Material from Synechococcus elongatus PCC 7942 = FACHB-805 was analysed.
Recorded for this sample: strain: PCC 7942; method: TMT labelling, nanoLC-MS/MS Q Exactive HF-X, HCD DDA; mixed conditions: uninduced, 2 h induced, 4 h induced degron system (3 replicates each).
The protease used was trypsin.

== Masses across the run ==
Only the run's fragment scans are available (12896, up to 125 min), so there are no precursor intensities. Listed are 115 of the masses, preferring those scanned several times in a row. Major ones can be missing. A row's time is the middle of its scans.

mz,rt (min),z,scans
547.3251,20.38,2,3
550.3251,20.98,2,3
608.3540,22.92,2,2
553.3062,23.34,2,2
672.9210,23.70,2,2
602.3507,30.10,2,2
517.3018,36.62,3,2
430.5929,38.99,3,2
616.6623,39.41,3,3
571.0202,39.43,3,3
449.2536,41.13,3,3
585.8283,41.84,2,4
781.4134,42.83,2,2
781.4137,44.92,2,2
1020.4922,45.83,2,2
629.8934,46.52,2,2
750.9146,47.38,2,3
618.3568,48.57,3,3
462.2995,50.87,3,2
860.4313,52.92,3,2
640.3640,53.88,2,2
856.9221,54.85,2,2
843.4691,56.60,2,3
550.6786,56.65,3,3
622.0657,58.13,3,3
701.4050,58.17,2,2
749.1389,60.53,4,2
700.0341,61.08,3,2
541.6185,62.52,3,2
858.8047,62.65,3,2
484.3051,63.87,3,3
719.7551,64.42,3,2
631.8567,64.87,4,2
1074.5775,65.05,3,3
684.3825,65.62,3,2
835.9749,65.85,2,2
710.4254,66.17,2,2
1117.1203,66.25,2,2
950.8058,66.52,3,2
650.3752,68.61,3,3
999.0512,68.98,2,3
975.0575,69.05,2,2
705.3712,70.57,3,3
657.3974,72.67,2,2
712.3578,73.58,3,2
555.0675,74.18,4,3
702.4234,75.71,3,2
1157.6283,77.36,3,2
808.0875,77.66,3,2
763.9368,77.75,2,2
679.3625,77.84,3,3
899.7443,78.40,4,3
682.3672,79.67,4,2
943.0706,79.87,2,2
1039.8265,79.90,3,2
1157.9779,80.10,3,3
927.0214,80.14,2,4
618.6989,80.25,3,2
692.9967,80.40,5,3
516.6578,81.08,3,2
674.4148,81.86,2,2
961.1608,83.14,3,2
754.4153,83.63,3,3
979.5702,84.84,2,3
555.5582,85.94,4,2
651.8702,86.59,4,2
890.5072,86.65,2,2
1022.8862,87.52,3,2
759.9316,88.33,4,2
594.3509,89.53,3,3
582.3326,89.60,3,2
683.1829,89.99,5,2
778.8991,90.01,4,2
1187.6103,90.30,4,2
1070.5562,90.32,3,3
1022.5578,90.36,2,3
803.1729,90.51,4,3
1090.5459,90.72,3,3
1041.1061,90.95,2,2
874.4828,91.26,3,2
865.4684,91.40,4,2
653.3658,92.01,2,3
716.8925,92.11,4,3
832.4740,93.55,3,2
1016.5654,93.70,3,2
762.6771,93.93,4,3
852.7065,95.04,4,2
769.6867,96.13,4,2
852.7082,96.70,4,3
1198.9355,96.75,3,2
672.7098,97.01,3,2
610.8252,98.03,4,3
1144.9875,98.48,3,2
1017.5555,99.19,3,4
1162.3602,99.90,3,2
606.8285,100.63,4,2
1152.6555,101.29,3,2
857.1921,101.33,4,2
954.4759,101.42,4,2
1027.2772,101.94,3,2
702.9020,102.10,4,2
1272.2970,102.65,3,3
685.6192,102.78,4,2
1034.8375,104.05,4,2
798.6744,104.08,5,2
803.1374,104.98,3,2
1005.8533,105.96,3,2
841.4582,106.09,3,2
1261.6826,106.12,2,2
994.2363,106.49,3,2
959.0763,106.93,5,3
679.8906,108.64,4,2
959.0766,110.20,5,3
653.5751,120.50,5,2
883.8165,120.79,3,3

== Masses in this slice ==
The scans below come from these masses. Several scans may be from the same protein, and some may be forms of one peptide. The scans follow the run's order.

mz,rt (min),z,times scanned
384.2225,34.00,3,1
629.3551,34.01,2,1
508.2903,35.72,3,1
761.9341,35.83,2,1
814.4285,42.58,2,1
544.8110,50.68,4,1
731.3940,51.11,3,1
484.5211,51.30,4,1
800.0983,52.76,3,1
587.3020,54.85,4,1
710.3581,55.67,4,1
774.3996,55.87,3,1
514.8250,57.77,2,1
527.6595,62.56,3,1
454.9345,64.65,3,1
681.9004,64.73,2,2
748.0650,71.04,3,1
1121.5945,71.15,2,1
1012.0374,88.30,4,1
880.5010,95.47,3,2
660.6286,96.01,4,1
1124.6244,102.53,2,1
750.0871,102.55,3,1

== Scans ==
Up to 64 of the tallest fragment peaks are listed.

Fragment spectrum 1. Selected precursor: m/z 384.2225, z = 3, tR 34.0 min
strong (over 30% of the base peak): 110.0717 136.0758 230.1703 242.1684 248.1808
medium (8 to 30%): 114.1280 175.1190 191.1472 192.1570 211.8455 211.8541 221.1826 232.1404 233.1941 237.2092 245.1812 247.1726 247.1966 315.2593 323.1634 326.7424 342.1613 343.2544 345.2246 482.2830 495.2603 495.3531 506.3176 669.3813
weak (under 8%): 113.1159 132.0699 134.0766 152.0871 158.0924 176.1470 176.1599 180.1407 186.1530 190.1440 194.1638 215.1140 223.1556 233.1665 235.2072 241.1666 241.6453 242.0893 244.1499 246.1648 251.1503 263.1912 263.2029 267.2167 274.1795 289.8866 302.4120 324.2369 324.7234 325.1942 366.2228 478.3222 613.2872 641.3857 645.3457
Leading candidate: (tmt)-LYYHLGR (0.99)
Source protein: Xaa-Pro aminopeptidase (Synpcc7942_0075, Q31S62)
Marked peaks: y_1 at 175.1190; y_2 at 232.1404; y_3 at 345.2246; y_4 at 482.2830; y_4 2+ at 241.6453; y_5 at 645.3457; b_1 at 343.2544; b_2 at 506.3176; b_3 at 669.3813; y_1-NH3 at 158.0924; y_2-NH3 at 215.1140; a_1 at 315.2593; a_2 at 478.3222; a_3 at 641.3857; imm. H at 110.0717; imm. Y at 136.0758; cleaved tag at 230.1703

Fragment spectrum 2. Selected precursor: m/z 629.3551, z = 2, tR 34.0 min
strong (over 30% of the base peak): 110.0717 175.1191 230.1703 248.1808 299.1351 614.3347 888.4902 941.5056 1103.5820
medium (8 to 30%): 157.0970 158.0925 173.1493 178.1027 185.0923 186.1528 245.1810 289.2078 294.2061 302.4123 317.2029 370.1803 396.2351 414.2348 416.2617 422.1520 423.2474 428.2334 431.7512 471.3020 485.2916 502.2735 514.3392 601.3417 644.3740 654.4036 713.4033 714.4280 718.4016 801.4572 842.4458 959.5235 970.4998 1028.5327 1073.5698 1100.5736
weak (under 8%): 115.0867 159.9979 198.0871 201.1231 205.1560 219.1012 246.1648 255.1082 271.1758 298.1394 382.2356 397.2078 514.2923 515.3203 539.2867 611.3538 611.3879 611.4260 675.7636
Leading candidate: (tmt)-SPAEVEQLR (0.99)
Source protein: Xaa-Pro aminopeptidase (Synpcc7942_0075, Q31S62)
Marked peaks: y_1 at 175.1191; y_3 at 416.2617; y_5 at 644.3740; y_8 at 941.5056; b_1 at 317.2029; b_3 at 485.2916; b_4 at 614.3347; b_5 at 713.4033; b_6 at 842.4458; b_7 at 970.4998; y_1-NH3 at 158.0925; y_2-NH3 at 271.1758; a_1 at 289.2078; int. PAE at 298.1394; int. PAEV at 397.2078; cleaved tag at 230.1703

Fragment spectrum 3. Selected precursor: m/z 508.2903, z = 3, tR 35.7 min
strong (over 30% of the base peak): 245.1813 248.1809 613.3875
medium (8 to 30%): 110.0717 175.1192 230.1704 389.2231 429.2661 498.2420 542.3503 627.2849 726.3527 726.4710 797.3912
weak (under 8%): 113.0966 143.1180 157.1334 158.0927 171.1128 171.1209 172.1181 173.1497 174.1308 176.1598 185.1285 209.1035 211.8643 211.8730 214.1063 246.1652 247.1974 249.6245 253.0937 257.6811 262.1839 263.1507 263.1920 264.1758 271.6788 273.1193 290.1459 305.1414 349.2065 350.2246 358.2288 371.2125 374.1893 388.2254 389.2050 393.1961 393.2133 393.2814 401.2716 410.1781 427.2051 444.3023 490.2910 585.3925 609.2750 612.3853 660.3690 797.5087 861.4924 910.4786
Leading candidate: (tmt)-QAIAIAVEAHDR (0.99)
Source protein: Xaa-Pro aminopeptidase (Synpcc7942_0075, Q31S62)
Marked peaks: y_1 at 175.1192; y_2 at 290.1459; y_3 at 427.2051; y_3 2+ at 214.1063; y_4 at 498.2420; y_4 2+ at 249.6245; y_5 at 627.2849; y_6 at 726.3527; y_7 at 797.3912; y_8 at 910.4786; b_1 at 358.2288; b_2 at 429.2661; b_3 at 542.3503; b_4 at 613.3875; b_5 at 726.4710; b_6 at 797.5087; y_1-NH3 at 158.0927; y_2-NH3 at 273.1193; y_3-NH3 at 410.1781; y_5-H2O at 609.2750; y_5-H2O 2+ at 305.1414; a_2 at 401.2716; a_4 at 585.3925; imm. H at 110.0717; cleaved tag at 230.1704

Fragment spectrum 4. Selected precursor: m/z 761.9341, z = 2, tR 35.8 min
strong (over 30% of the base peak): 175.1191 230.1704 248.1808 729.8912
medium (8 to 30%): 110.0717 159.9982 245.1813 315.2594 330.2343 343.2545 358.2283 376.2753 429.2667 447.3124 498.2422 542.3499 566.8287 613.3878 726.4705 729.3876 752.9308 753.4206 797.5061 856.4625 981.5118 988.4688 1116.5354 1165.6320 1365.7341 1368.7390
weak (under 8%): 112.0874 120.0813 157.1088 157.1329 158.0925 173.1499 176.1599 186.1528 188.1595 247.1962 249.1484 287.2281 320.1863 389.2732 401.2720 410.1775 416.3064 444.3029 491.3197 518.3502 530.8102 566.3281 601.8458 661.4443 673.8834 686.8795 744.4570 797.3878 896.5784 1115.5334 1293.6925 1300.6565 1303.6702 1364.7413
The same neutral mass as scan 3, at another charge and at about the same time. The peaks in common include that scan's b_2, b_3, b_4, b_5, b_6, y_1, y_4 and y_7.
Leading candidate: (tmt)-QAIAIAVEAHDR (0.99)
Source protein: Xaa-Pro aminopeptidase (Synpcc7942_0075, Q31S62)
Marked peaks: y_1 at 175.1191; y_4 at 498.2422; y_7 at 797.3878; y_9 at 981.5118; y_11 at 1165.6320; b_1 at 358.2283; b_2 at 429.2667; b_3 at 542.3499; b_4 at 613.3878; b_5 at 726.4705; b_6 at 797.5061; b_7 at 896.5784; y_1-H2O at 157.1088; y_1-NH3 at 158.0925; y_3-NH3 at 410.1775; a_1 at 330.2343; a_2 at 401.2720; parent-H2O 2+ at 752.9308; parent-NH3 2+ at 753.4206; imm. H at 110.0717; imm. R-NH3 at 112.0874; cleaved tag at 230.1704

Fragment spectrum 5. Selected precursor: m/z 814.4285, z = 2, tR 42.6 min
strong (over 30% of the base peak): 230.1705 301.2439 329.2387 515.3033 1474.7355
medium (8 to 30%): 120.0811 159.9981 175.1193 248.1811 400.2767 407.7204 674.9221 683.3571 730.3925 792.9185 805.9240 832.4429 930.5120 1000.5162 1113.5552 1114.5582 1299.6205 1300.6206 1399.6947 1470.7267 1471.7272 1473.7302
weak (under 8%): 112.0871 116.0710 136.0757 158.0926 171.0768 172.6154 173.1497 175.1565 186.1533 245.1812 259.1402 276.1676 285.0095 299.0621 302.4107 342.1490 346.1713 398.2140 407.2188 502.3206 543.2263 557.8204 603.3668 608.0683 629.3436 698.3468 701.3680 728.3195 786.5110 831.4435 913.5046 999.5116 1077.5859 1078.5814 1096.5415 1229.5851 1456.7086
Leading candidate: (tmt)-VADNTTVFSTSTR (0.99)
Source protein: Aconitate hydratase B (Synpcc7942_0903, Q31PT6)
Marked peaks: y_1 at 175.1193; y_2 at 276.1676; y_6 at 698.3468; y_9 at 999.5116; y_10 at 1113.5552; y_12 at 1299.6205; b_1 at 329.2387; b_2 at 400.2767; b_3 at 515.3033; b_4 at 629.3436; b_5 at 730.3925; b_6 at 831.4435; b_7 at 930.5120; b_8 at 1077.5859; y_1-NH3 at 158.0926; y_2-NH3 at 259.1402; y_3-NH3 at 346.1713; a_1 at 301.2439; parent-NH3 2+ at 805.9240; imm. R-NH3 at 112.0871; imm. F at 120.0811; cleaved tag at 230.1705; b_8 iso1 at 1078.5814

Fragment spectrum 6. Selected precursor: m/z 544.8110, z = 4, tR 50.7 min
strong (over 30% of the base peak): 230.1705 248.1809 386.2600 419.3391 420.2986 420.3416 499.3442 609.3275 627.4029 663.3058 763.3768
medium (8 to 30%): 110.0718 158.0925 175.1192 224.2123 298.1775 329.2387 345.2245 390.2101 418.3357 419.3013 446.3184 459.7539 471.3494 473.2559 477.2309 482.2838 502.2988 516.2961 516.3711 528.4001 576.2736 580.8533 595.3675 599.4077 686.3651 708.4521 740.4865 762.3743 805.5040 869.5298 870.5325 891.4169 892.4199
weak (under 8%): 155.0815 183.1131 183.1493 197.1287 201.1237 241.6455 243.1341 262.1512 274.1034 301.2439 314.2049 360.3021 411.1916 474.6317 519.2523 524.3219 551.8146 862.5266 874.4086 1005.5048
Leading candidate: (tmt)-RGYGPTGIADPGPLLHGLR (0.99)
Source protein: Xaa-Pro aminopeptidase (Synpcc7942_0075, Q31S62)
Marked peaks: y_1 at 175.1192; y_3 at 345.2245; y_4 at 482.2838; y_4 2+ at 241.6455; y_5 at 595.3675; y_6 at 708.4521; y_7 at 805.5040; y_8 at 862.5266; b_7 2+ at 459.7539; b_8 2+ at 516.2961; b_9 2+ at 551.8146; b_10 2+ at 609.3275; b_12 2+ at 686.3651; y_1-NH3 at 158.0925; imm. H at 110.0718; cleaved tag at 230.1705
Likely interfering peptide: (tmt)-VGLQIEVSGEQSR (3+), giving y_2 at 262.1512; b_2 at 386.2600; y_3 at 390.2101; b_3 at 499.3442; y_4 at 519.2523; y_5 at 576.2736; b_4 at 627.4029; y_6 at 663.3058; b_5 at 740.4865; y_7 at 762.3743; b_6 at 869.5298; y_8 at 891.4169

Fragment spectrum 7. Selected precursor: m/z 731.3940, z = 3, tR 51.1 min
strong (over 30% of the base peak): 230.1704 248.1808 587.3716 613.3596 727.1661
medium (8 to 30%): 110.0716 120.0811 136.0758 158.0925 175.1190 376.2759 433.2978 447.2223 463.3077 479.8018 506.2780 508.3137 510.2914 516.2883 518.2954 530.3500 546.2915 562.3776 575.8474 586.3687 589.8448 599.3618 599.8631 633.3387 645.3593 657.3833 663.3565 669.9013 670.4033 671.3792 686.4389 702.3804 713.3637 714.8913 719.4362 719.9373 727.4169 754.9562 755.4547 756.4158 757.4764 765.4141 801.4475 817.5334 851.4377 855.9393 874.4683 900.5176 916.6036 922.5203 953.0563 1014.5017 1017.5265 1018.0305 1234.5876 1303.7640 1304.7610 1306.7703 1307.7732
Leading candidate: (tmt)-LK(tmt)EEGYYSTFAAAGAR (0.99)
Source protein: Aconitate hydratase B (Synpcc7942_0903, Q31PT6)
Marked peaks: y_1 at 175.1190; y_6 at 516.2883; y_7 at 663.3565; y_9 at 851.4377; y_10 at 1014.5017; y_12 at 1234.5876; b_4 2+ at 479.8018; b_5 2+ at 508.3137; b_6 2+ at 589.8448; b_7 2+ at 671.3792; b_8 2+ at 714.8913; b_9 2+ at 765.4141; b_11 2+ at 874.4683; y_1-NH3 at 158.0925; b_9-H2O 2+ at 756.4158; imm. F at 120.0811; imm. Y at 136.0758; cleaved tag at 230.1704

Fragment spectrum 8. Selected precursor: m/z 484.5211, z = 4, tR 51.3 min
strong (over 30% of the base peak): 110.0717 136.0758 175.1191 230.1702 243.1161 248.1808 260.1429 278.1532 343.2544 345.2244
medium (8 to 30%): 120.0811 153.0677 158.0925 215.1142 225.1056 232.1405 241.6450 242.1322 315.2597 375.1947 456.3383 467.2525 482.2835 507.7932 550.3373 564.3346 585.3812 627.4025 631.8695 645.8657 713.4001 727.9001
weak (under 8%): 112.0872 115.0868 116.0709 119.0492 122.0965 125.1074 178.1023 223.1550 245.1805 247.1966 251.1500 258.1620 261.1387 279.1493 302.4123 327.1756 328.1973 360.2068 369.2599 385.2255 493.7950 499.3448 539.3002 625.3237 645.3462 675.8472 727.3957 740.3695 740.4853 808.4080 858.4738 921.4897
Compared with scan 1, the neutral mass is about 784.41 Da heavier. Recurring here: scan 1's b_1, y_1, y_2, y_3, y_4, y_4 2+ and y_5.
Leading candidate: (tmt)-LLETGDRLYYHLGR (0.99)
Source protein: Xaa-Pro aminopeptidase (Synpcc7942_0075, Q31S62)
Marked peaks: y_1 at 175.1191; y_2 at 232.1405; y_3 at 345.2244; y_4 at 482.2835; y_4 2+ at 241.6450; y_5 at 645.3462; y_6 at 808.4080; y_7 at 921.4897; y_8 2+ at 539.3002; y_10 2+ at 625.3237; y_11 2+ at 675.8472; y_12 2+ at 740.3695; b_1 at 343.2544; b_2 at 456.3383; b_3 at 585.3812; b_6 at 858.4738; b_7 2+ at 507.7932; b_8 2+ at 564.3346; b_9 2+ at 645.8657; b_10 2+ at 727.3957; y_1-NH3 at 158.0925; y_2-NH3 at 215.1142; y_3-NH3 at 328.1973; a_1 at 315.2597; int. HL-CO at 223.1550; int. HL at 251.1500; imm. H at 110.0717; imm. R-NH3 at 112.0872; imm. Y at 136.0758; cleaved tag at 230.1702; b_10 2+ iso1 at 727.9001

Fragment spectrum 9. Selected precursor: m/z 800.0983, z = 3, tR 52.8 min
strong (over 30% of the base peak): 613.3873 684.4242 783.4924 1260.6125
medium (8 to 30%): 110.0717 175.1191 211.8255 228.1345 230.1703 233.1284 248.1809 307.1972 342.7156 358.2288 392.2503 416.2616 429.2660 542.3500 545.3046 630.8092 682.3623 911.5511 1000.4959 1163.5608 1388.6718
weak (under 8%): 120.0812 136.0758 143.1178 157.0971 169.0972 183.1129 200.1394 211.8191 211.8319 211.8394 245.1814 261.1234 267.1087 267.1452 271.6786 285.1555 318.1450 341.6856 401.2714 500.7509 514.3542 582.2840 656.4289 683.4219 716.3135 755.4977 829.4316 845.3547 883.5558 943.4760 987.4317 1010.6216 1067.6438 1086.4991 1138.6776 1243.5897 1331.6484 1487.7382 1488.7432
Leading candidate: (tmt)-QAIAAVQVGAPYGNFHEAAVR (0.99)
Source protein: Xaa-Pro aminopeptidase (Synpcc7942_0075, Q31S62)
Marked peaks: y_1 at 175.1191; y_4 at 416.2616; y_5 at 545.3046; y_6 at 682.3623; y_6 2+ at 341.6856; y_7 at 829.4316; y_8 at 943.4760; y_9 at 1000.4959; y_9 2+ at 500.7509; y_10 at 1163.5608; y_10 2+ at 582.2840; y_11 at 1260.6125; y_11 2+ at 630.8092; y_12 at 1331.6484; y_13 at 1388.6718; y_14 at 1487.7382; b_1 at 358.2288; b_2 at 429.2660; b_3 at 542.3500; b_4 at 613.3873; b_5 at 684.4242; b_6 at 783.4924; b_7 at 911.5511; b_8 at 1010.6216; b_9 at 1067.6438; b_10 at 1138.6776; y_11-NH3 at 1243.5897; a_2 at 401.2714; a_3 at 514.3542; a_5 at 656.4289; a_6 at 755.4977; a_7 at 883.5558; int. VG at 157.0971; int. AP at 169.0972; int. VQ-CO at 200.1394; int. VQ at 228.1345; int. PY-CO at 233.1284; int. PY at 261.1234; int. HE at 267.1087; int. QVG at 285.1555; int. PYG at 318.1450; int. PYGNFH at 716.3135; imm. H at 110.0717; imm. F at 120.0812; imm. Y at 136.0758; cleaved tag at 230.1703; y_14 iso1 at 1488.7432

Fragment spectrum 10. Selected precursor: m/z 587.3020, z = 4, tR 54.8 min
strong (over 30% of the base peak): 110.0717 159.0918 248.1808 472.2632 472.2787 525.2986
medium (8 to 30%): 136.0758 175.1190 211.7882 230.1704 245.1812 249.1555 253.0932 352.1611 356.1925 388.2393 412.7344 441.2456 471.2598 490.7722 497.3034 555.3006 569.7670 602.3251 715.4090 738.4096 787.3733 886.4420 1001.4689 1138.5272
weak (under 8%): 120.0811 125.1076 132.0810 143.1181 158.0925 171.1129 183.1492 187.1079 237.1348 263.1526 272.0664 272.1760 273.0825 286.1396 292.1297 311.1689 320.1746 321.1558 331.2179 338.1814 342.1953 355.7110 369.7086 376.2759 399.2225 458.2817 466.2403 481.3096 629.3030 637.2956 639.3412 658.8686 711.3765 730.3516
Leading candidate: (tmt)-TGHWLGLDVHDVGTYQYR (0.99)
Source protein: Xaa-Pro aminopeptidase (Synpcc7942_0075, Q31S62)
Marked peaks: y_1 at 175.1190; y_2 at 338.1814; y_3 at 466.2403; y_4 at 629.3030; y_5 at 730.3516; y_6 at 787.3733; y_7 at 886.4420; y_8 at 1001.4689; y_9 at 1138.5272; y_9 2+ at 569.7670; b_1 at 331.2179; b_2 at 388.2393; b_3 at 525.2986; b_3 2+ at 263.1526; b_4 at 711.3765; b_4 2+ at 356.1925; b_5 2+ at 412.7344; b_6 2+ at 441.2456; b_8 2+ at 555.3006; y_1-NH3 at 158.0925; y_2-H2O at 320.1746; y_2-NH3 at 321.1558; a_3 at 497.3034; int. LG-CO at 143.1181; int. LG at 171.1129; int. VH at 237.1348; int. HD at 253.0932; int. GLD at 286.1396; int. YQ at 292.1297; int. DVH at 352.1611; int. LGLD at 399.2225; imm. H at 110.0717; imm. Y at 136.0758; imm. W at 159.0918; cleaved tag at 230.1704

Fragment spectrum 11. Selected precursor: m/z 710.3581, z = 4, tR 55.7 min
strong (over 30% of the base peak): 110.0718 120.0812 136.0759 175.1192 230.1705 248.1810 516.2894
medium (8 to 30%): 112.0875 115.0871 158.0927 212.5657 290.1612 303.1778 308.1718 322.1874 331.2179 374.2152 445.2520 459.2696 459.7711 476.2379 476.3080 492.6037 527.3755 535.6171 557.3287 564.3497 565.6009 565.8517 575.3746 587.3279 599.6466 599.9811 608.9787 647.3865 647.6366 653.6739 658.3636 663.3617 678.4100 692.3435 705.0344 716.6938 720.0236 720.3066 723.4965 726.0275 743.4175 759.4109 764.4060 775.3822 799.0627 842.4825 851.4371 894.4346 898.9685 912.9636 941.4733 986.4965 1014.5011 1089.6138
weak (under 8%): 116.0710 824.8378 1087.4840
Against scan 7, the neutral mass is about 646.24 Da heavier. The peaks in common include scan 7's y_1, y_6, y_7, y_9 and y_10. Shifted by that mass, divided by the ion's charge: that scan's b_6 2+ to 912.9636 (b_11 2+ here).
Leading candidate: (tmt)-MDEDRLK(tmt)EEGYYSTFAAAGAR (0.99)
Source protein: Aconitate hydratase B (Synpcc7942_0903, Q31PT6)
Marked peaks: y_1 at 175.1192; y_3 at 303.1778; y_4 at 374.2152; y_5 at 445.2520; y_6 at 516.2894; y_7 at 663.3617; y_8 at 764.4060; y_9 at 851.4371; y_10 at 1014.5011; b_2 at 476.2379; b_4 at 720.3066; b_8 3+ at 492.6037; b_9 3+ at 535.6171; b_11 2+ at 912.9636; b_11 3+ at 608.9787; b_13 3+ at 692.3435; b_14 3+ at 726.0275; y_1-NH3 at 158.0927; imm. R-NH3 at 112.0875; imm. F at 120.0812; imm. Y at 136.0759; cleaved tag at 230.1705

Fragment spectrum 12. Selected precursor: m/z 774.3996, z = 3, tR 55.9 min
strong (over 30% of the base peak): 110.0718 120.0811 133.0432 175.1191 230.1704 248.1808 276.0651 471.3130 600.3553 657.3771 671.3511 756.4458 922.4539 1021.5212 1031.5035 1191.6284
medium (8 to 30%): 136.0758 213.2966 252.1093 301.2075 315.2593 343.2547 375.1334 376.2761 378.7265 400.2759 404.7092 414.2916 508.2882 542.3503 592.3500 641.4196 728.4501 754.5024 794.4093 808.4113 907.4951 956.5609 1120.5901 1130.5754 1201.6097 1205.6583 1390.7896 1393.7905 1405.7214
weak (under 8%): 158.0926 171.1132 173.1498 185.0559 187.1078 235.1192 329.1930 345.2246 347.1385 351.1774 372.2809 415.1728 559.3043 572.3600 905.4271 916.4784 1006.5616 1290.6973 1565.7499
Leading candidate: (tmt)-AVAEGVC(cam)DVAVVNHYYVAR (0.99)
Source protein: Iron transport system substrate-binding protein (Synpcc7942_1409, Q31ND0)
Marked peaks: y_1 at 175.1191; y_3 at 345.2246; y_4 at 508.2882; y_5 at 671.3511; y_6 at 808.4113; y_6 2+ at 404.7092; y_7 at 922.4539; y_8 at 1021.5212; y_9 at 1120.5901; y_10 at 1191.6284; y_11 at 1290.6973; y_12 at 1405.7214; y_13 at 1565.7499; b_1 at 301.2075; b_2 at 400.2759; b_3 at 471.3130; b_4 at 600.3553; b_5 at 657.3771; b_6 at 756.4458; b_7 at 916.4784; b_8 at 1031.5035; b_9 at 1130.5754; b_10 at 1201.6097; y_1-NH3 at 158.0926; y_7-NH3 at 905.4271; a_2 at 372.2809; a_4 at 572.3600; a_6 at 728.4501; int. VA at 171.1132; int. NH at 252.1093; int. C(cam)D at 276.0651; int. VNH at 351.1774; int. VC(cam)D at 375.1334; int. NHY at 415.1728; imm. H at 110.0718; imm. C(cam) at 133.0432; imm. Y at 136.0758; cleaved tag at 230.1704
Likely interfering peptide: (tmt)-IAQVLSDSEK(tmt) (2+), giving y_1 at 376.2761; b_2 at 414.2916; b_3 at 542.3503; y_3 at 592.3500; b_4 at 641.4196; b_5 at 754.5024; y_5 at 794.4093; y_6 at 907.4951; b_7 at 956.5609; y_7 at 1006.5616; y_9 at 1205.6583

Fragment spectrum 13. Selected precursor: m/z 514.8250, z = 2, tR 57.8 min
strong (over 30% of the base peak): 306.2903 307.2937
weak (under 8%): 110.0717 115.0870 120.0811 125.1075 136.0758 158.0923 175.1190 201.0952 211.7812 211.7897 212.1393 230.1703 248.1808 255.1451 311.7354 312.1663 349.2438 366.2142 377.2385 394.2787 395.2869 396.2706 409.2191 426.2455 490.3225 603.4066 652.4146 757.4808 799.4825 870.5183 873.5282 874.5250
Leading candidate: (tmt)-FLIPGPR (0.99)
Source protein: Ribosome maturation factor RimM (rimM, Q31KY0)
Marked peaks: y_1 at 175.1190; y_4 at 426.2455; y_6 at 652.4146; b_1 at 377.2385; b_2 at 490.3225; b_3 at 603.4066; b_5 at 757.4808; y_1-NH3 at 158.0923; y_2-NH3 at 255.1451; y_3-NH3 at 312.1663; y_4-NH3 at 409.2191; a_1 at 349.2438; imm. F at 120.0811; cleaved tag at 230.1703

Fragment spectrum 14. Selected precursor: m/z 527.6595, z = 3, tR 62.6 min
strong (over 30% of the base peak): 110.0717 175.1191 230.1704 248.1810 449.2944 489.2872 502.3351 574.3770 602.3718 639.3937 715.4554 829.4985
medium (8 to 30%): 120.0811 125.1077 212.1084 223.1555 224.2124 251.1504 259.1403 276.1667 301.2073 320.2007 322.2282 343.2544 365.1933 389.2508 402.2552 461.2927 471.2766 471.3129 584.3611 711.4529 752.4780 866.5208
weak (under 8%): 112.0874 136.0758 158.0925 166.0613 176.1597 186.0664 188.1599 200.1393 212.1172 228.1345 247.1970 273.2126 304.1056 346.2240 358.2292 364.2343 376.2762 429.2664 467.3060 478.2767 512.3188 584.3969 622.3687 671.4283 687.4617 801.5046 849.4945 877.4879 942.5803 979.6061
Leading candidate: (tmt)-ATSLINLHLLTR (0.99)
Source protein: Nitrate reductase (narB, P39458)
Marked peaks: y_1 at 175.1191; y_2 at 276.1667; y_3 at 389.2508; y_4 at 502.3351; y_5 at 639.3937; y_5 2+ at 320.2007; y_6 at 752.4780; y_7 at 866.5208; y_8 at 979.6061; b_1 at 301.2073; b_2 at 402.2552; b_3 at 489.2872; b_4 at 602.3718; b_5 at 715.4554; b_6 at 829.4985; b_7 at 942.5803; y_1-NH3 at 158.0925; y_2-NH3 at 259.1403; y_5-NH3 at 622.3687; y_7-NH3 at 849.4945; b_3-H2O at 471.2766; b_4-H2O at 584.3611; a_1 at 273.2126; a_3 at 461.2927; a_4 at 574.3770; a_5 at 687.4617; a_6 at 801.5046; int. IN-CO at 200.1393; int. LH-CO at 223.1555; int. IN at 228.1345; int. LH at 251.1504; int. LHL at 364.2343; int. NLH at 365.1933; int. INLH at 478.2767; imm. H at 110.0717; imm. R-NH3 at 112.0874; cleaved tag at 230.1704

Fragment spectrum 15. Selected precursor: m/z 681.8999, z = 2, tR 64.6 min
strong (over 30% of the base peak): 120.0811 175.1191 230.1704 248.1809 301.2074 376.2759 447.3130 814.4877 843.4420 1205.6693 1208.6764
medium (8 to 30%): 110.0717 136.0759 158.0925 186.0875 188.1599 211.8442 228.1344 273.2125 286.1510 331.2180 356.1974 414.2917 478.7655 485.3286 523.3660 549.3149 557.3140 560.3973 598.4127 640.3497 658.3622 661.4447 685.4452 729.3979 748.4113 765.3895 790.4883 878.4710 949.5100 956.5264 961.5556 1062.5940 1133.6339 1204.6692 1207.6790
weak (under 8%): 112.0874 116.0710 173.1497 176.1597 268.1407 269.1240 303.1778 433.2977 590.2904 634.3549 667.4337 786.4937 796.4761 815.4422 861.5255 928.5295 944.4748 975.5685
Leading candidate: (tmt)-AIALSEFVQR (0.99)
Source protein: Xaa-Pro aminopeptidase (Synpcc7942_0075, Q31S62)
Marked peaks: y_1 at 175.1191; y_2 at 303.1778; y_4 at 549.3149; y_6 at 765.3895; y_7 at 878.4710; y_8 at 949.5100; y_9 at 1062.5940; b_1 at 301.2074; b_2 at 414.2917; b_3 at 485.3286; b_4 at 598.4127; b_5 at 685.4452; b_6 at 814.4877; b_7 at 961.5556; y_1-NH3 at 158.0925; y_2-NH3 at 286.1510; b_5-H2O at 667.4337; b_6-H2O at 796.4761; a_1 at 273.2125; a_6 at 786.4937; imm. R-NH3 at 112.0874; imm. F at 120.0811; cleaved tag at 230.1704
Likely interfering peptide: (tmt)-TPETANLINAETLAK(tmt) (3+), giving y_1 at 376.2759; y_2 at 447.3130; b_3 at 557.3140; y_3 at 560.3973; b_4 at 658.3622; y_4 at 661.4447; b_5 at 729.3979; y_5 at 790.4883; b_6 at 843.4420; y_6 at 861.5255; b_7 at 956.5264; y_7 at 975.5685

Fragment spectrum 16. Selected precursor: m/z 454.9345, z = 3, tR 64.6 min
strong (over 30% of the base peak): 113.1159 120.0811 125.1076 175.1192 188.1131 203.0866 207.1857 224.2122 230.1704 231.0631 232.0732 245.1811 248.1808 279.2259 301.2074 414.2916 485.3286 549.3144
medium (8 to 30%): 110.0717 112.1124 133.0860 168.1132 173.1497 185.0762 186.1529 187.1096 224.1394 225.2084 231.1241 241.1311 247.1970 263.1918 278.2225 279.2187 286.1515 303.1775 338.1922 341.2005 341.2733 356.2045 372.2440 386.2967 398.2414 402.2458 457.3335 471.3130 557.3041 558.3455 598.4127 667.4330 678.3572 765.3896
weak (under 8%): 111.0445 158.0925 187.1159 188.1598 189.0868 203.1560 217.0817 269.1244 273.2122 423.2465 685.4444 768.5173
Same neutral mass as scan 15, at another charge and at about the same time. Recurring here: that scan's b_2, b_3, b_4, b_5, y_1, y_2, y_4 and y_6.
Leading candidate: (tmt)-AIALSEFVQR (0.99)
Source protein: Xaa-Pro aminopeptidase (Synpcc7942_0075, Q31S62)
Marked peaks: y_1 at 175.1192; y_2 at 303.1775; y_3 at 402.2458; y_4 at 549.3144; y_5 at 678.3572; y_6 at 765.3896; b_1 at 301.2074; b_2 at 414.2916; b_3 at 485.3286; b_4 at 598.4127; b_5 at 685.4444; y_1-NH3 at 158.0925; y_2-NH3 at 286.1515; b_5-H2O at 667.4330; a_1 at 273.2122; a_2 at 386.2967; a_3 at 457.3335; imm. F at 120.0811; cleaved tag at 230.1704

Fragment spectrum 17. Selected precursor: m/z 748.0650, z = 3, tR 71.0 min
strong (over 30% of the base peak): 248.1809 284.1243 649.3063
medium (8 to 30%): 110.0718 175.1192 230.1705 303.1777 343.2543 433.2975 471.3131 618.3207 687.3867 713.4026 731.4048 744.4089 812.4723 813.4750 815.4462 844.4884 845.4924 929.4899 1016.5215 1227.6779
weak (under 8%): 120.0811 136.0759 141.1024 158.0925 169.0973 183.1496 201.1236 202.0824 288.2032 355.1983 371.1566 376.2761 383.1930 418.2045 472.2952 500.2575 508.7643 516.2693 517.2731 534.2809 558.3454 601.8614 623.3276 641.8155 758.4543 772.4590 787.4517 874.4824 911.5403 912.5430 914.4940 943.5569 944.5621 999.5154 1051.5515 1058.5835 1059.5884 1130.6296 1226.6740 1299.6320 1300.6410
Leading candidate: (tmt)-IQSEGANSPADVLITVDAGR (0.99)
Source protein: Iron transport system substrate-binding protein (Synpcc7942_1409, Q31ND0)
Marked peaks: y_1 at 175.1192; y_3 at 303.1777; y_4 at 418.2045; y_5 at 517.2731; y_6 at 618.3207; y_7 at 731.4048; y_8 at 844.4884; y_9 at 943.5569; y_10 at 1058.5835; y_12 at 1226.6740; b_1 at 343.2543; b_2 at 471.3131; b_3 at 558.3454; b_4 at 687.3867; b_5 at 744.4089; b_6 at 815.4462; b_7 at 929.4899; b_8 at 1016.5215; b_11 at 1299.6320; y_1-NH3 at 158.0925; a_6 at 787.4517; int. PAD at 284.1243; int. SPAD at 371.1566; int. PADV at 383.1930; cleaved tag at 230.1705; y_10 iso1 at 1059.5884; b_11 iso1 at 1300.6410

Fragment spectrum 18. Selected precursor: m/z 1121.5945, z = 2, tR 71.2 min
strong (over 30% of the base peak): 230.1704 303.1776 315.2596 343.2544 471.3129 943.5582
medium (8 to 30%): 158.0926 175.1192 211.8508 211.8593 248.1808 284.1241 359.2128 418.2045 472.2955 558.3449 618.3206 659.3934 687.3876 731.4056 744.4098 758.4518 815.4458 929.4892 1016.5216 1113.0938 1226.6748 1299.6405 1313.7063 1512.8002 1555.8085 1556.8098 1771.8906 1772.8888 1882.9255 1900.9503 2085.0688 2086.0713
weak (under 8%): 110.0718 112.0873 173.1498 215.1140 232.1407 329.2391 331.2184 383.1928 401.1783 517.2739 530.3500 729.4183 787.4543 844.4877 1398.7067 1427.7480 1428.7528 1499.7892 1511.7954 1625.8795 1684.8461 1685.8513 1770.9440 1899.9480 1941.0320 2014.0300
The same neutral mass as scan 17, in a different charge state and at about the same time. Recurring here: that scan's y_3, y_4, y_5, y_6, y_7, y_8, y_9 and y_12.
Leading candidate: (tmt)-IQSEGANSPADVLITVDAGR (0.99)
Source protein: Iron transport system substrate-binding protein (Synpcc7942_1409, Q31ND0)
Marked peaks: y_1 at 175.1192; y_2 at 232.1407; y_3 at 303.1776; y_4 at 418.2045; y_5 at 517.2739; y_6 at 618.3206; y_7 at 731.4056; y_8 at 844.4877; y_9 at 943.5582; y_12 at 1226.6748; y_13 at 1313.7063; y_14 at 1427.7480; y_16 at 1555.8085; y_17 at 1684.8461; y_18 at 1771.8906; y_19 at 1899.9480; b_1 at 343.2544; b_2 at 471.3129; b_3 at 558.3449; b_4 at 687.3876; b_5 at 744.4098; b_6 at 815.4458; b_7 at 929.4892; b_8 at 1016.5216; b_11 at 1299.6405; b_12 at 1398.7067; b_13 at 1511.7954; y_1-NH3 at 158.0926; y_2-NH3 at 215.1140; y_4-NH3 at 401.1783; y_19-NH3 at 1882.9255; a_1 at 315.2596; a_3 at 530.3500; a_4 at 659.3934; a_6 at 787.4543; parent-NH3 2+ at 1113.0938; int. PAD at 284.1241; int. PADV at 383.1928; imm. R-NH3 at 112.0873; cleaved tag at 230.1704; y_14 iso1 at 1428.7528; b_13 iso1 at 1512.8002; y_16 iso1 at 1556.8098; y_17 iso1 at 1685.8513; y_18 iso1 at 1772.8888; y_19 iso1 at 1900.9503

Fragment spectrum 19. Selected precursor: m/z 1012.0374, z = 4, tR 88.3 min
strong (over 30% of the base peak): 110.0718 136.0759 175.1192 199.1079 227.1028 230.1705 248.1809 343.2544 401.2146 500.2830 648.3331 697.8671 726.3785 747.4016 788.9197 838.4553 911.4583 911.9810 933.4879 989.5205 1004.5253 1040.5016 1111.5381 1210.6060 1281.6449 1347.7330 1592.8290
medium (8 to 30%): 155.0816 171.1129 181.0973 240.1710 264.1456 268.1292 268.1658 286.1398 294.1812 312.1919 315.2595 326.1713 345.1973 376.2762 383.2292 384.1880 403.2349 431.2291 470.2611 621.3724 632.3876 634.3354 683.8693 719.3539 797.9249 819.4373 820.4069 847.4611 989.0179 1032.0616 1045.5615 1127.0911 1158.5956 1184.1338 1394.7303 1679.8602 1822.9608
Leading candidate: (tmt)-DSWTTLAPGHVVTVEPGLYISPTIAVAEGQPEVPER (0.99)
Source protein: Xaa-Pro aminopeptidase (Synpcc7942_0075, Q31S62)
Marked peaks: y_1 at 175.1192; y_3 at 401.2146; y_4 at 500.2830; y_6 at 726.3785; y_8 at 911.4583; y_9 at 1040.5016; y_10 at 1111.5381; y_11 at 1210.6060; y_12 at 1281.6449; y_15 at 1592.8290; y_16 at 1679.8602; b_1 at 345.1973; b_4 at 719.3539; b_5 at 820.4069; b_6 at 933.4879; b_7 at 1004.5253; b_9 at 1158.5956; b_10 2+ at 648.3331; b_11 at 1394.7303; b_11 2+ at 697.8671; b_12 2+ at 747.4016; b_13 2+ at 797.9249; b_14 2+ at 847.4611; b_15 at 1822.9608; b_15 2+ at 911.9810; b_17 2+ at 989.0179; b_18 2+ at 1045.5615; b_19 2+ at 1127.0911; y_3-NH3 at 384.1880; b_13-H2O 2+ at 788.9197; b_14-H2O 2+ at 838.4553; int. PG at 155.0816; int. GL at 171.1129; int. PT-H2O at 181.0973; int. PT at 199.1079; int. EP at 227.1028; int. SPT-H2O at 268.1292; int. PGL at 268.1658; int. SPT at 286.1398; int. PTI-H2O at 294.1812; int. PTI at 312.1919; int. VEP at 326.1713; int. TLAP at 383.2292; int. PGLY at 431.2291; imm. H at 110.0718; imm. Y at 136.0759; cleaved tag at 230.1705; b_17 2+ iso1 at 989.5205

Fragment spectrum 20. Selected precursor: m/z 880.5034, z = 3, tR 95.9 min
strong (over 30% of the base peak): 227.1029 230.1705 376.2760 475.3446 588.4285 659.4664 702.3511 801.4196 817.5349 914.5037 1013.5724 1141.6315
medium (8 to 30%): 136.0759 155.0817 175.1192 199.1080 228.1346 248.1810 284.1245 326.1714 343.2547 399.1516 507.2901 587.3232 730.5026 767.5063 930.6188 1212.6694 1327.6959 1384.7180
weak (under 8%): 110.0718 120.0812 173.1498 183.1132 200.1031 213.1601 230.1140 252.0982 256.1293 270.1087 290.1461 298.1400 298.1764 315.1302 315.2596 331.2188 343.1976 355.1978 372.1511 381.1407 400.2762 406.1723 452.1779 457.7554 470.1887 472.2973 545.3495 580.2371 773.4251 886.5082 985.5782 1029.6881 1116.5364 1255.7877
Leading candidate: (tmt)-IEDDVLVQADGPEVLSAALVK(tmt) (0.99)
Source protein: Xaa-Pro aminopeptidase (Synpcc7942_0075, Q31S62)
Marked peaks: y_1 at 376.2760; y_2 at 475.3446; y_3 at 588.4285; y_4 at 659.4664; y_5 at 730.5026; y_6 at 817.5349; y_7 at 930.6188; y_8 at 1029.6881; y_10 at 1255.7877; b_1 at 343.2547; b_2 at 472.2973; b_3 at 587.3232; b_4 at 702.3511; b_5 at 801.4196; b_6 at 914.5037; b_7 at 1013.5724; b_8 at 1141.6315; b_9 at 1212.6694; b_10 at 1327.6959; b_11 at 1384.7180; a_1 at 315.2596; a_5 at 773.4251; a_6 at 886.5082; a_7 at 985.5782; int. GP at 155.0817; int. PE-CO at 199.1080; int. QA at 200.1031; int. VL at 213.1601; int. PE at 227.1029; int. VQ at 228.1346; int. SAA at 230.1140; int. DGP at 270.1087; int. GPE at 284.1245; int. QAD at 315.1302; int. PEV at 326.1714; int. LSAA at 343.1976; int. QADG at 372.1511; int. DGPE at 399.1516; cleaved tag at 230.1705

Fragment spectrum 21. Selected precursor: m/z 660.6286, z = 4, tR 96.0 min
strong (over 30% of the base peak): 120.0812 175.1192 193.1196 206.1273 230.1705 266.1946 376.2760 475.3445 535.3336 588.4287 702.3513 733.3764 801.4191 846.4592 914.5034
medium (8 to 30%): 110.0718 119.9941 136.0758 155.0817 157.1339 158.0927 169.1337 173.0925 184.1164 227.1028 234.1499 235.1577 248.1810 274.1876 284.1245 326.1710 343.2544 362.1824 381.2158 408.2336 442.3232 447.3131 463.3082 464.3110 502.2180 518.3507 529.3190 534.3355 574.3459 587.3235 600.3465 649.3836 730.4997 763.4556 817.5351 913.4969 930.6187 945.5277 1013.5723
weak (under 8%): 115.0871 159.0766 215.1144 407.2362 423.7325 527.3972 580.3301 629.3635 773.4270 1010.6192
Same neutral mass as scan 20, in a different charge state and at about the same time. Recurring here: that scan's b_6, b_7, y_1, y_2, y_3, y_5, y_6 and y_7.
Leading candidate: (tmt)-IEDDVLVQADGPEVLSAALVK(tmt) (0.99)
Source protein: Xaa-Pro aminopeptidase (Synpcc7942_0075, Q31S62)
Marked peaks: y_1 at 376.2760; y_2 at 475.3445; y_3 at 588.4287; y_5 at 730.4997; y_6 at 817.5351; y_7 at 930.6187; b_1 at 343.2544; b_3 at 587.3235; b_4 at 702.3513; b_5 at 801.4191; b_6 at 914.5034; b_7 at 1013.5723; a_5 at 773.4270; int. GPE at 284.1245; int. PEV at 326.1710; cleaved tag at 230.1705

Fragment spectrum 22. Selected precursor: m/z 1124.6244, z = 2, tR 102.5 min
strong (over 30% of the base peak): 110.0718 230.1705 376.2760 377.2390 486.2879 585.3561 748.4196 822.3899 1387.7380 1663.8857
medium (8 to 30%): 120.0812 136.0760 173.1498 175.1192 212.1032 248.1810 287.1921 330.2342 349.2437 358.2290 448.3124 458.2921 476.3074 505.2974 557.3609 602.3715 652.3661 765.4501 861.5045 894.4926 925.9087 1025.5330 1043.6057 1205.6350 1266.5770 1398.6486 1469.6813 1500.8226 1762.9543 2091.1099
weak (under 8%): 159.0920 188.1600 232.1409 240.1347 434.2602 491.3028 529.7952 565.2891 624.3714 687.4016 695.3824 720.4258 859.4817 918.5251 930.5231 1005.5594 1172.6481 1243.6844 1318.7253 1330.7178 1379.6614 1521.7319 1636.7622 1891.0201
Leading candidate: (tmt)-GAQVYLGSAELAAVC(cam)ALLGR (0.99)
Source protein: Aconitate hydratase B (Synpcc7942_0903, Q31PT6)
Marked peaks: y_1 at 175.1192; y_2 at 232.1409; y_8 at 859.4817; y_9 at 930.5231; y_10 at 1043.6057; y_11 at 1172.6481; y_12 at 1243.6844; y_13 at 1330.7178; y_14 at 1387.7380; y_15 at 1500.8226; y_16 at 1663.8857; y_17 at 1762.9543; y_18 at 1891.0201; b_1 at 287.1921; b_2 at 358.2290; b_3 at 486.2879; b_4 at 585.3561; b_5 at 748.4196; b_6 at 861.5045; b_7 at 918.5251; b_8 at 1005.5594; b_10 at 1205.6350; b_11 at 1318.7253; a_2 at 330.2342; a_3 at 458.2921; a_4 at 557.3609; a_5 at 720.4258; imm. Y at 136.0760; cleaved tag at 230.1705
Likely interfering peptide: (tmt)-GFAFIEMEEDAHEDAAISELDGAEWFGR (3+), giving b_2 at 434.2602; b_3 at 505.2974; y_4 at 565.2891; b_4 at 652.3661; b_5 at 765.4501; y_7 at 822.3899; b_6 at 894.4926; b_7 at 1025.5330; y_11 at 1266.5770; y_12 at 1379.6614; b_10 at 1398.6486; b_11 at 1469.6813; y_14 at 1521.7319; y_15 at 1636.7622

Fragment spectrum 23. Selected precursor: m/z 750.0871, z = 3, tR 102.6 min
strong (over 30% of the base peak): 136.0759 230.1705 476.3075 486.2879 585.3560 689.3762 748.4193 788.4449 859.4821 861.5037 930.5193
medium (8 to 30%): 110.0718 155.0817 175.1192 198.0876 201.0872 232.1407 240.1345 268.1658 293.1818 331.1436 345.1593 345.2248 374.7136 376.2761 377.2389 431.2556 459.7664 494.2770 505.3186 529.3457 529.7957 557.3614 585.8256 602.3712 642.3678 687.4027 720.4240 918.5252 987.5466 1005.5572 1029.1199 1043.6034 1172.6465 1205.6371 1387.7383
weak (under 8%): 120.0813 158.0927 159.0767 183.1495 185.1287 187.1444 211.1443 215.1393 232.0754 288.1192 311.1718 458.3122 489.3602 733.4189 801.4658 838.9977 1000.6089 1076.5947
The same neutral mass as scan 22, at another charge and at about the same time. Recurring here: scan 22's b_10, y_1, y_2, y_8, y_9, y_10, y_11 and y_14.
Leading candidate: (tmt)-GAQVYLGSAELAAVC(cam)ALLGR (0.99)
Source protein: Aconitate hydratase B (Synpcc7942_0903, Q31PT6)
Marked peaks: y_1 at 175.1192; y_2 at 232.1407; y_3 at 345.2248; y_4 at 458.3122; y_5 at 529.3457; y_6 at 689.3762; y_7 at 788.4449; y_8 at 859.4821; y_9 at 930.5193; y_10 at 1043.6034; y_11 at 1172.6465; y_14 at 1387.7383; b_3 at 486.2879; b_4 at 585.3560; b_5 at 748.4193; b_6 at 861.5037; b_7 at 918.5252; b_8 at 1005.5572; b_9 at 1076.5947; b_10 at 1205.6371; y_1-NH3 at 158.0927; b_8-H2O at 987.5466; a_4 at 557.3614; a_5 at 720.4240; int. SA at 159.0767; int. LA at 185.1287; int. AE at 201.0872; int. C(cam)A at 232.0754; int. SAE at 288.1192; int. AVC(cam) at 331.1436; int. C(cam)AL at 345.1593; imm. Y at 136.0759; cleaved tag at 230.1705

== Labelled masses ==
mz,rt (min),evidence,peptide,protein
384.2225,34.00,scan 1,(tmt)-LYYHLGR,Xaa-Pro aminopeptidase (Q31S62)
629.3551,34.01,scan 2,(tmt)-SPAEVEQLR,Xaa-Pro aminopeptidase (Q31S62)
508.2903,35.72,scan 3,(tmt)-QAIAIAVEAHDR,Xaa-Pro aminopeptidase (Q31S62)
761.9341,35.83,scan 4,(tmt)-QAIAIAVEAHDR,Xaa-Pro aminopeptidase (Q31S62)
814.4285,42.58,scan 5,(tmt)-VADNTTVFSTSTR,Aconitate hydratase B (Q31PT6)
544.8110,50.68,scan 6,(tmt)-RGYGPTGIADPGPLLHGLR,Xaa-Pro aminopeptidase (Q31S62)
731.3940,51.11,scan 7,(tmt)-LK(tmt)EEGYYSTFAAAGAR,Aconitate hydratase B (Q31PT6)
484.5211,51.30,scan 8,(tmt)-LLETGDRLYYHLGR,Xaa-Pro aminopeptidase (Q31S62)
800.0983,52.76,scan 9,(tmt)-QAIAAVQVGAPYGNFHEAAVR,Xaa-Pro aminopeptidase (Q31S62)
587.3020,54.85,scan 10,(tmt)-TGHWLGLDVHDVGTYQYR,Xaa-Pro aminopeptidase (Q31S62)
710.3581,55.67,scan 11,(tmt)-MDEDRLK(tmt)EEGYYSTFAAAGAR,Aconitate hydratase B (Q31PT6)
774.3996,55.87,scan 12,(tmt)-AVAEGVC(cam)DVAVVNHYYVAR,Iron transport system substrate-binding protein (Q31ND0)
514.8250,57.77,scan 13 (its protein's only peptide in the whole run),(tmt)-FLIPGPR,rimM (rests on one peptide)
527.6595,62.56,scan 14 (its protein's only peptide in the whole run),(tmt)-ATSLINLHLLTR,narB (rests on one peptide)
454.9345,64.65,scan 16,(tmt)-AIALSEFVQR,Xaa-Pro aminopeptidase (Q31S62)
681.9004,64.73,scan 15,(tmt)-AIALSEFVQR,Xaa-Pro aminopeptidase (Q31S62)
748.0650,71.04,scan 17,(tmt)-IQSEGANSPADVLITVDAGR,Iron transport system substrate-binding protein (Q31ND0)
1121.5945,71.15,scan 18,(tmt)-IQSEGANSPADVLITVDAGR,Iron transport system substrate-binding protein (Q31ND0)
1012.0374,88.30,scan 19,(tmt)-DSWTTLAPGHVVTVEPGLYISPTIAVAEGQPEVPER,Xaa-Pro aminopeptidase (Q31S62)
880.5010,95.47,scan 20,(tmt)-IEDDVLVQADGPEVLSAALVK(tmt),Xaa-Pro aminopeptidase (Q31S62)
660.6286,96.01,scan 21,(tmt)-IEDDVLVQADGPEVLSAALVK(tmt),Xaa-Pro aminopeptidase (Q31S62)
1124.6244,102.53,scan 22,(tmt)-GAQVYLGSAELAAVC(cam)ALLGR,Aconitate hydratase B (Q31PT6)
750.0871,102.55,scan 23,(tmt)-GAQVYLGSAELAAVC(cam)ALLGR,Aconitate hydratase B (Q31PT6)

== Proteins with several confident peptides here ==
- Scans 1, 2, 3, 4, 6, 8, 9, 10, 15, 16, 19, 20 and 21: 10 peptides of Xaa-Pro aminopeptidase (Synpcc7942_0075, Q31S62). These scans cover residues 2-11, 117-130, 152-170, 174-194, 296-316, 349-402 and 410-430 of its 437 residues.
- Scans 5, 7, 11, 22 and 23: 4 peptides of Aconitate hydratase B (Synpcc7942_0903, Q31PT6). These scans cover residues 732-752, 768-780 and 789-808 of its 861 residues.
- Scans 12, 17 and 18: 2 peptides of Iron transport system substrate-binding protein (Synpcc7942_1409, Q31ND0). These scans cover residues 71-90 and 211-229 of its 340 residues.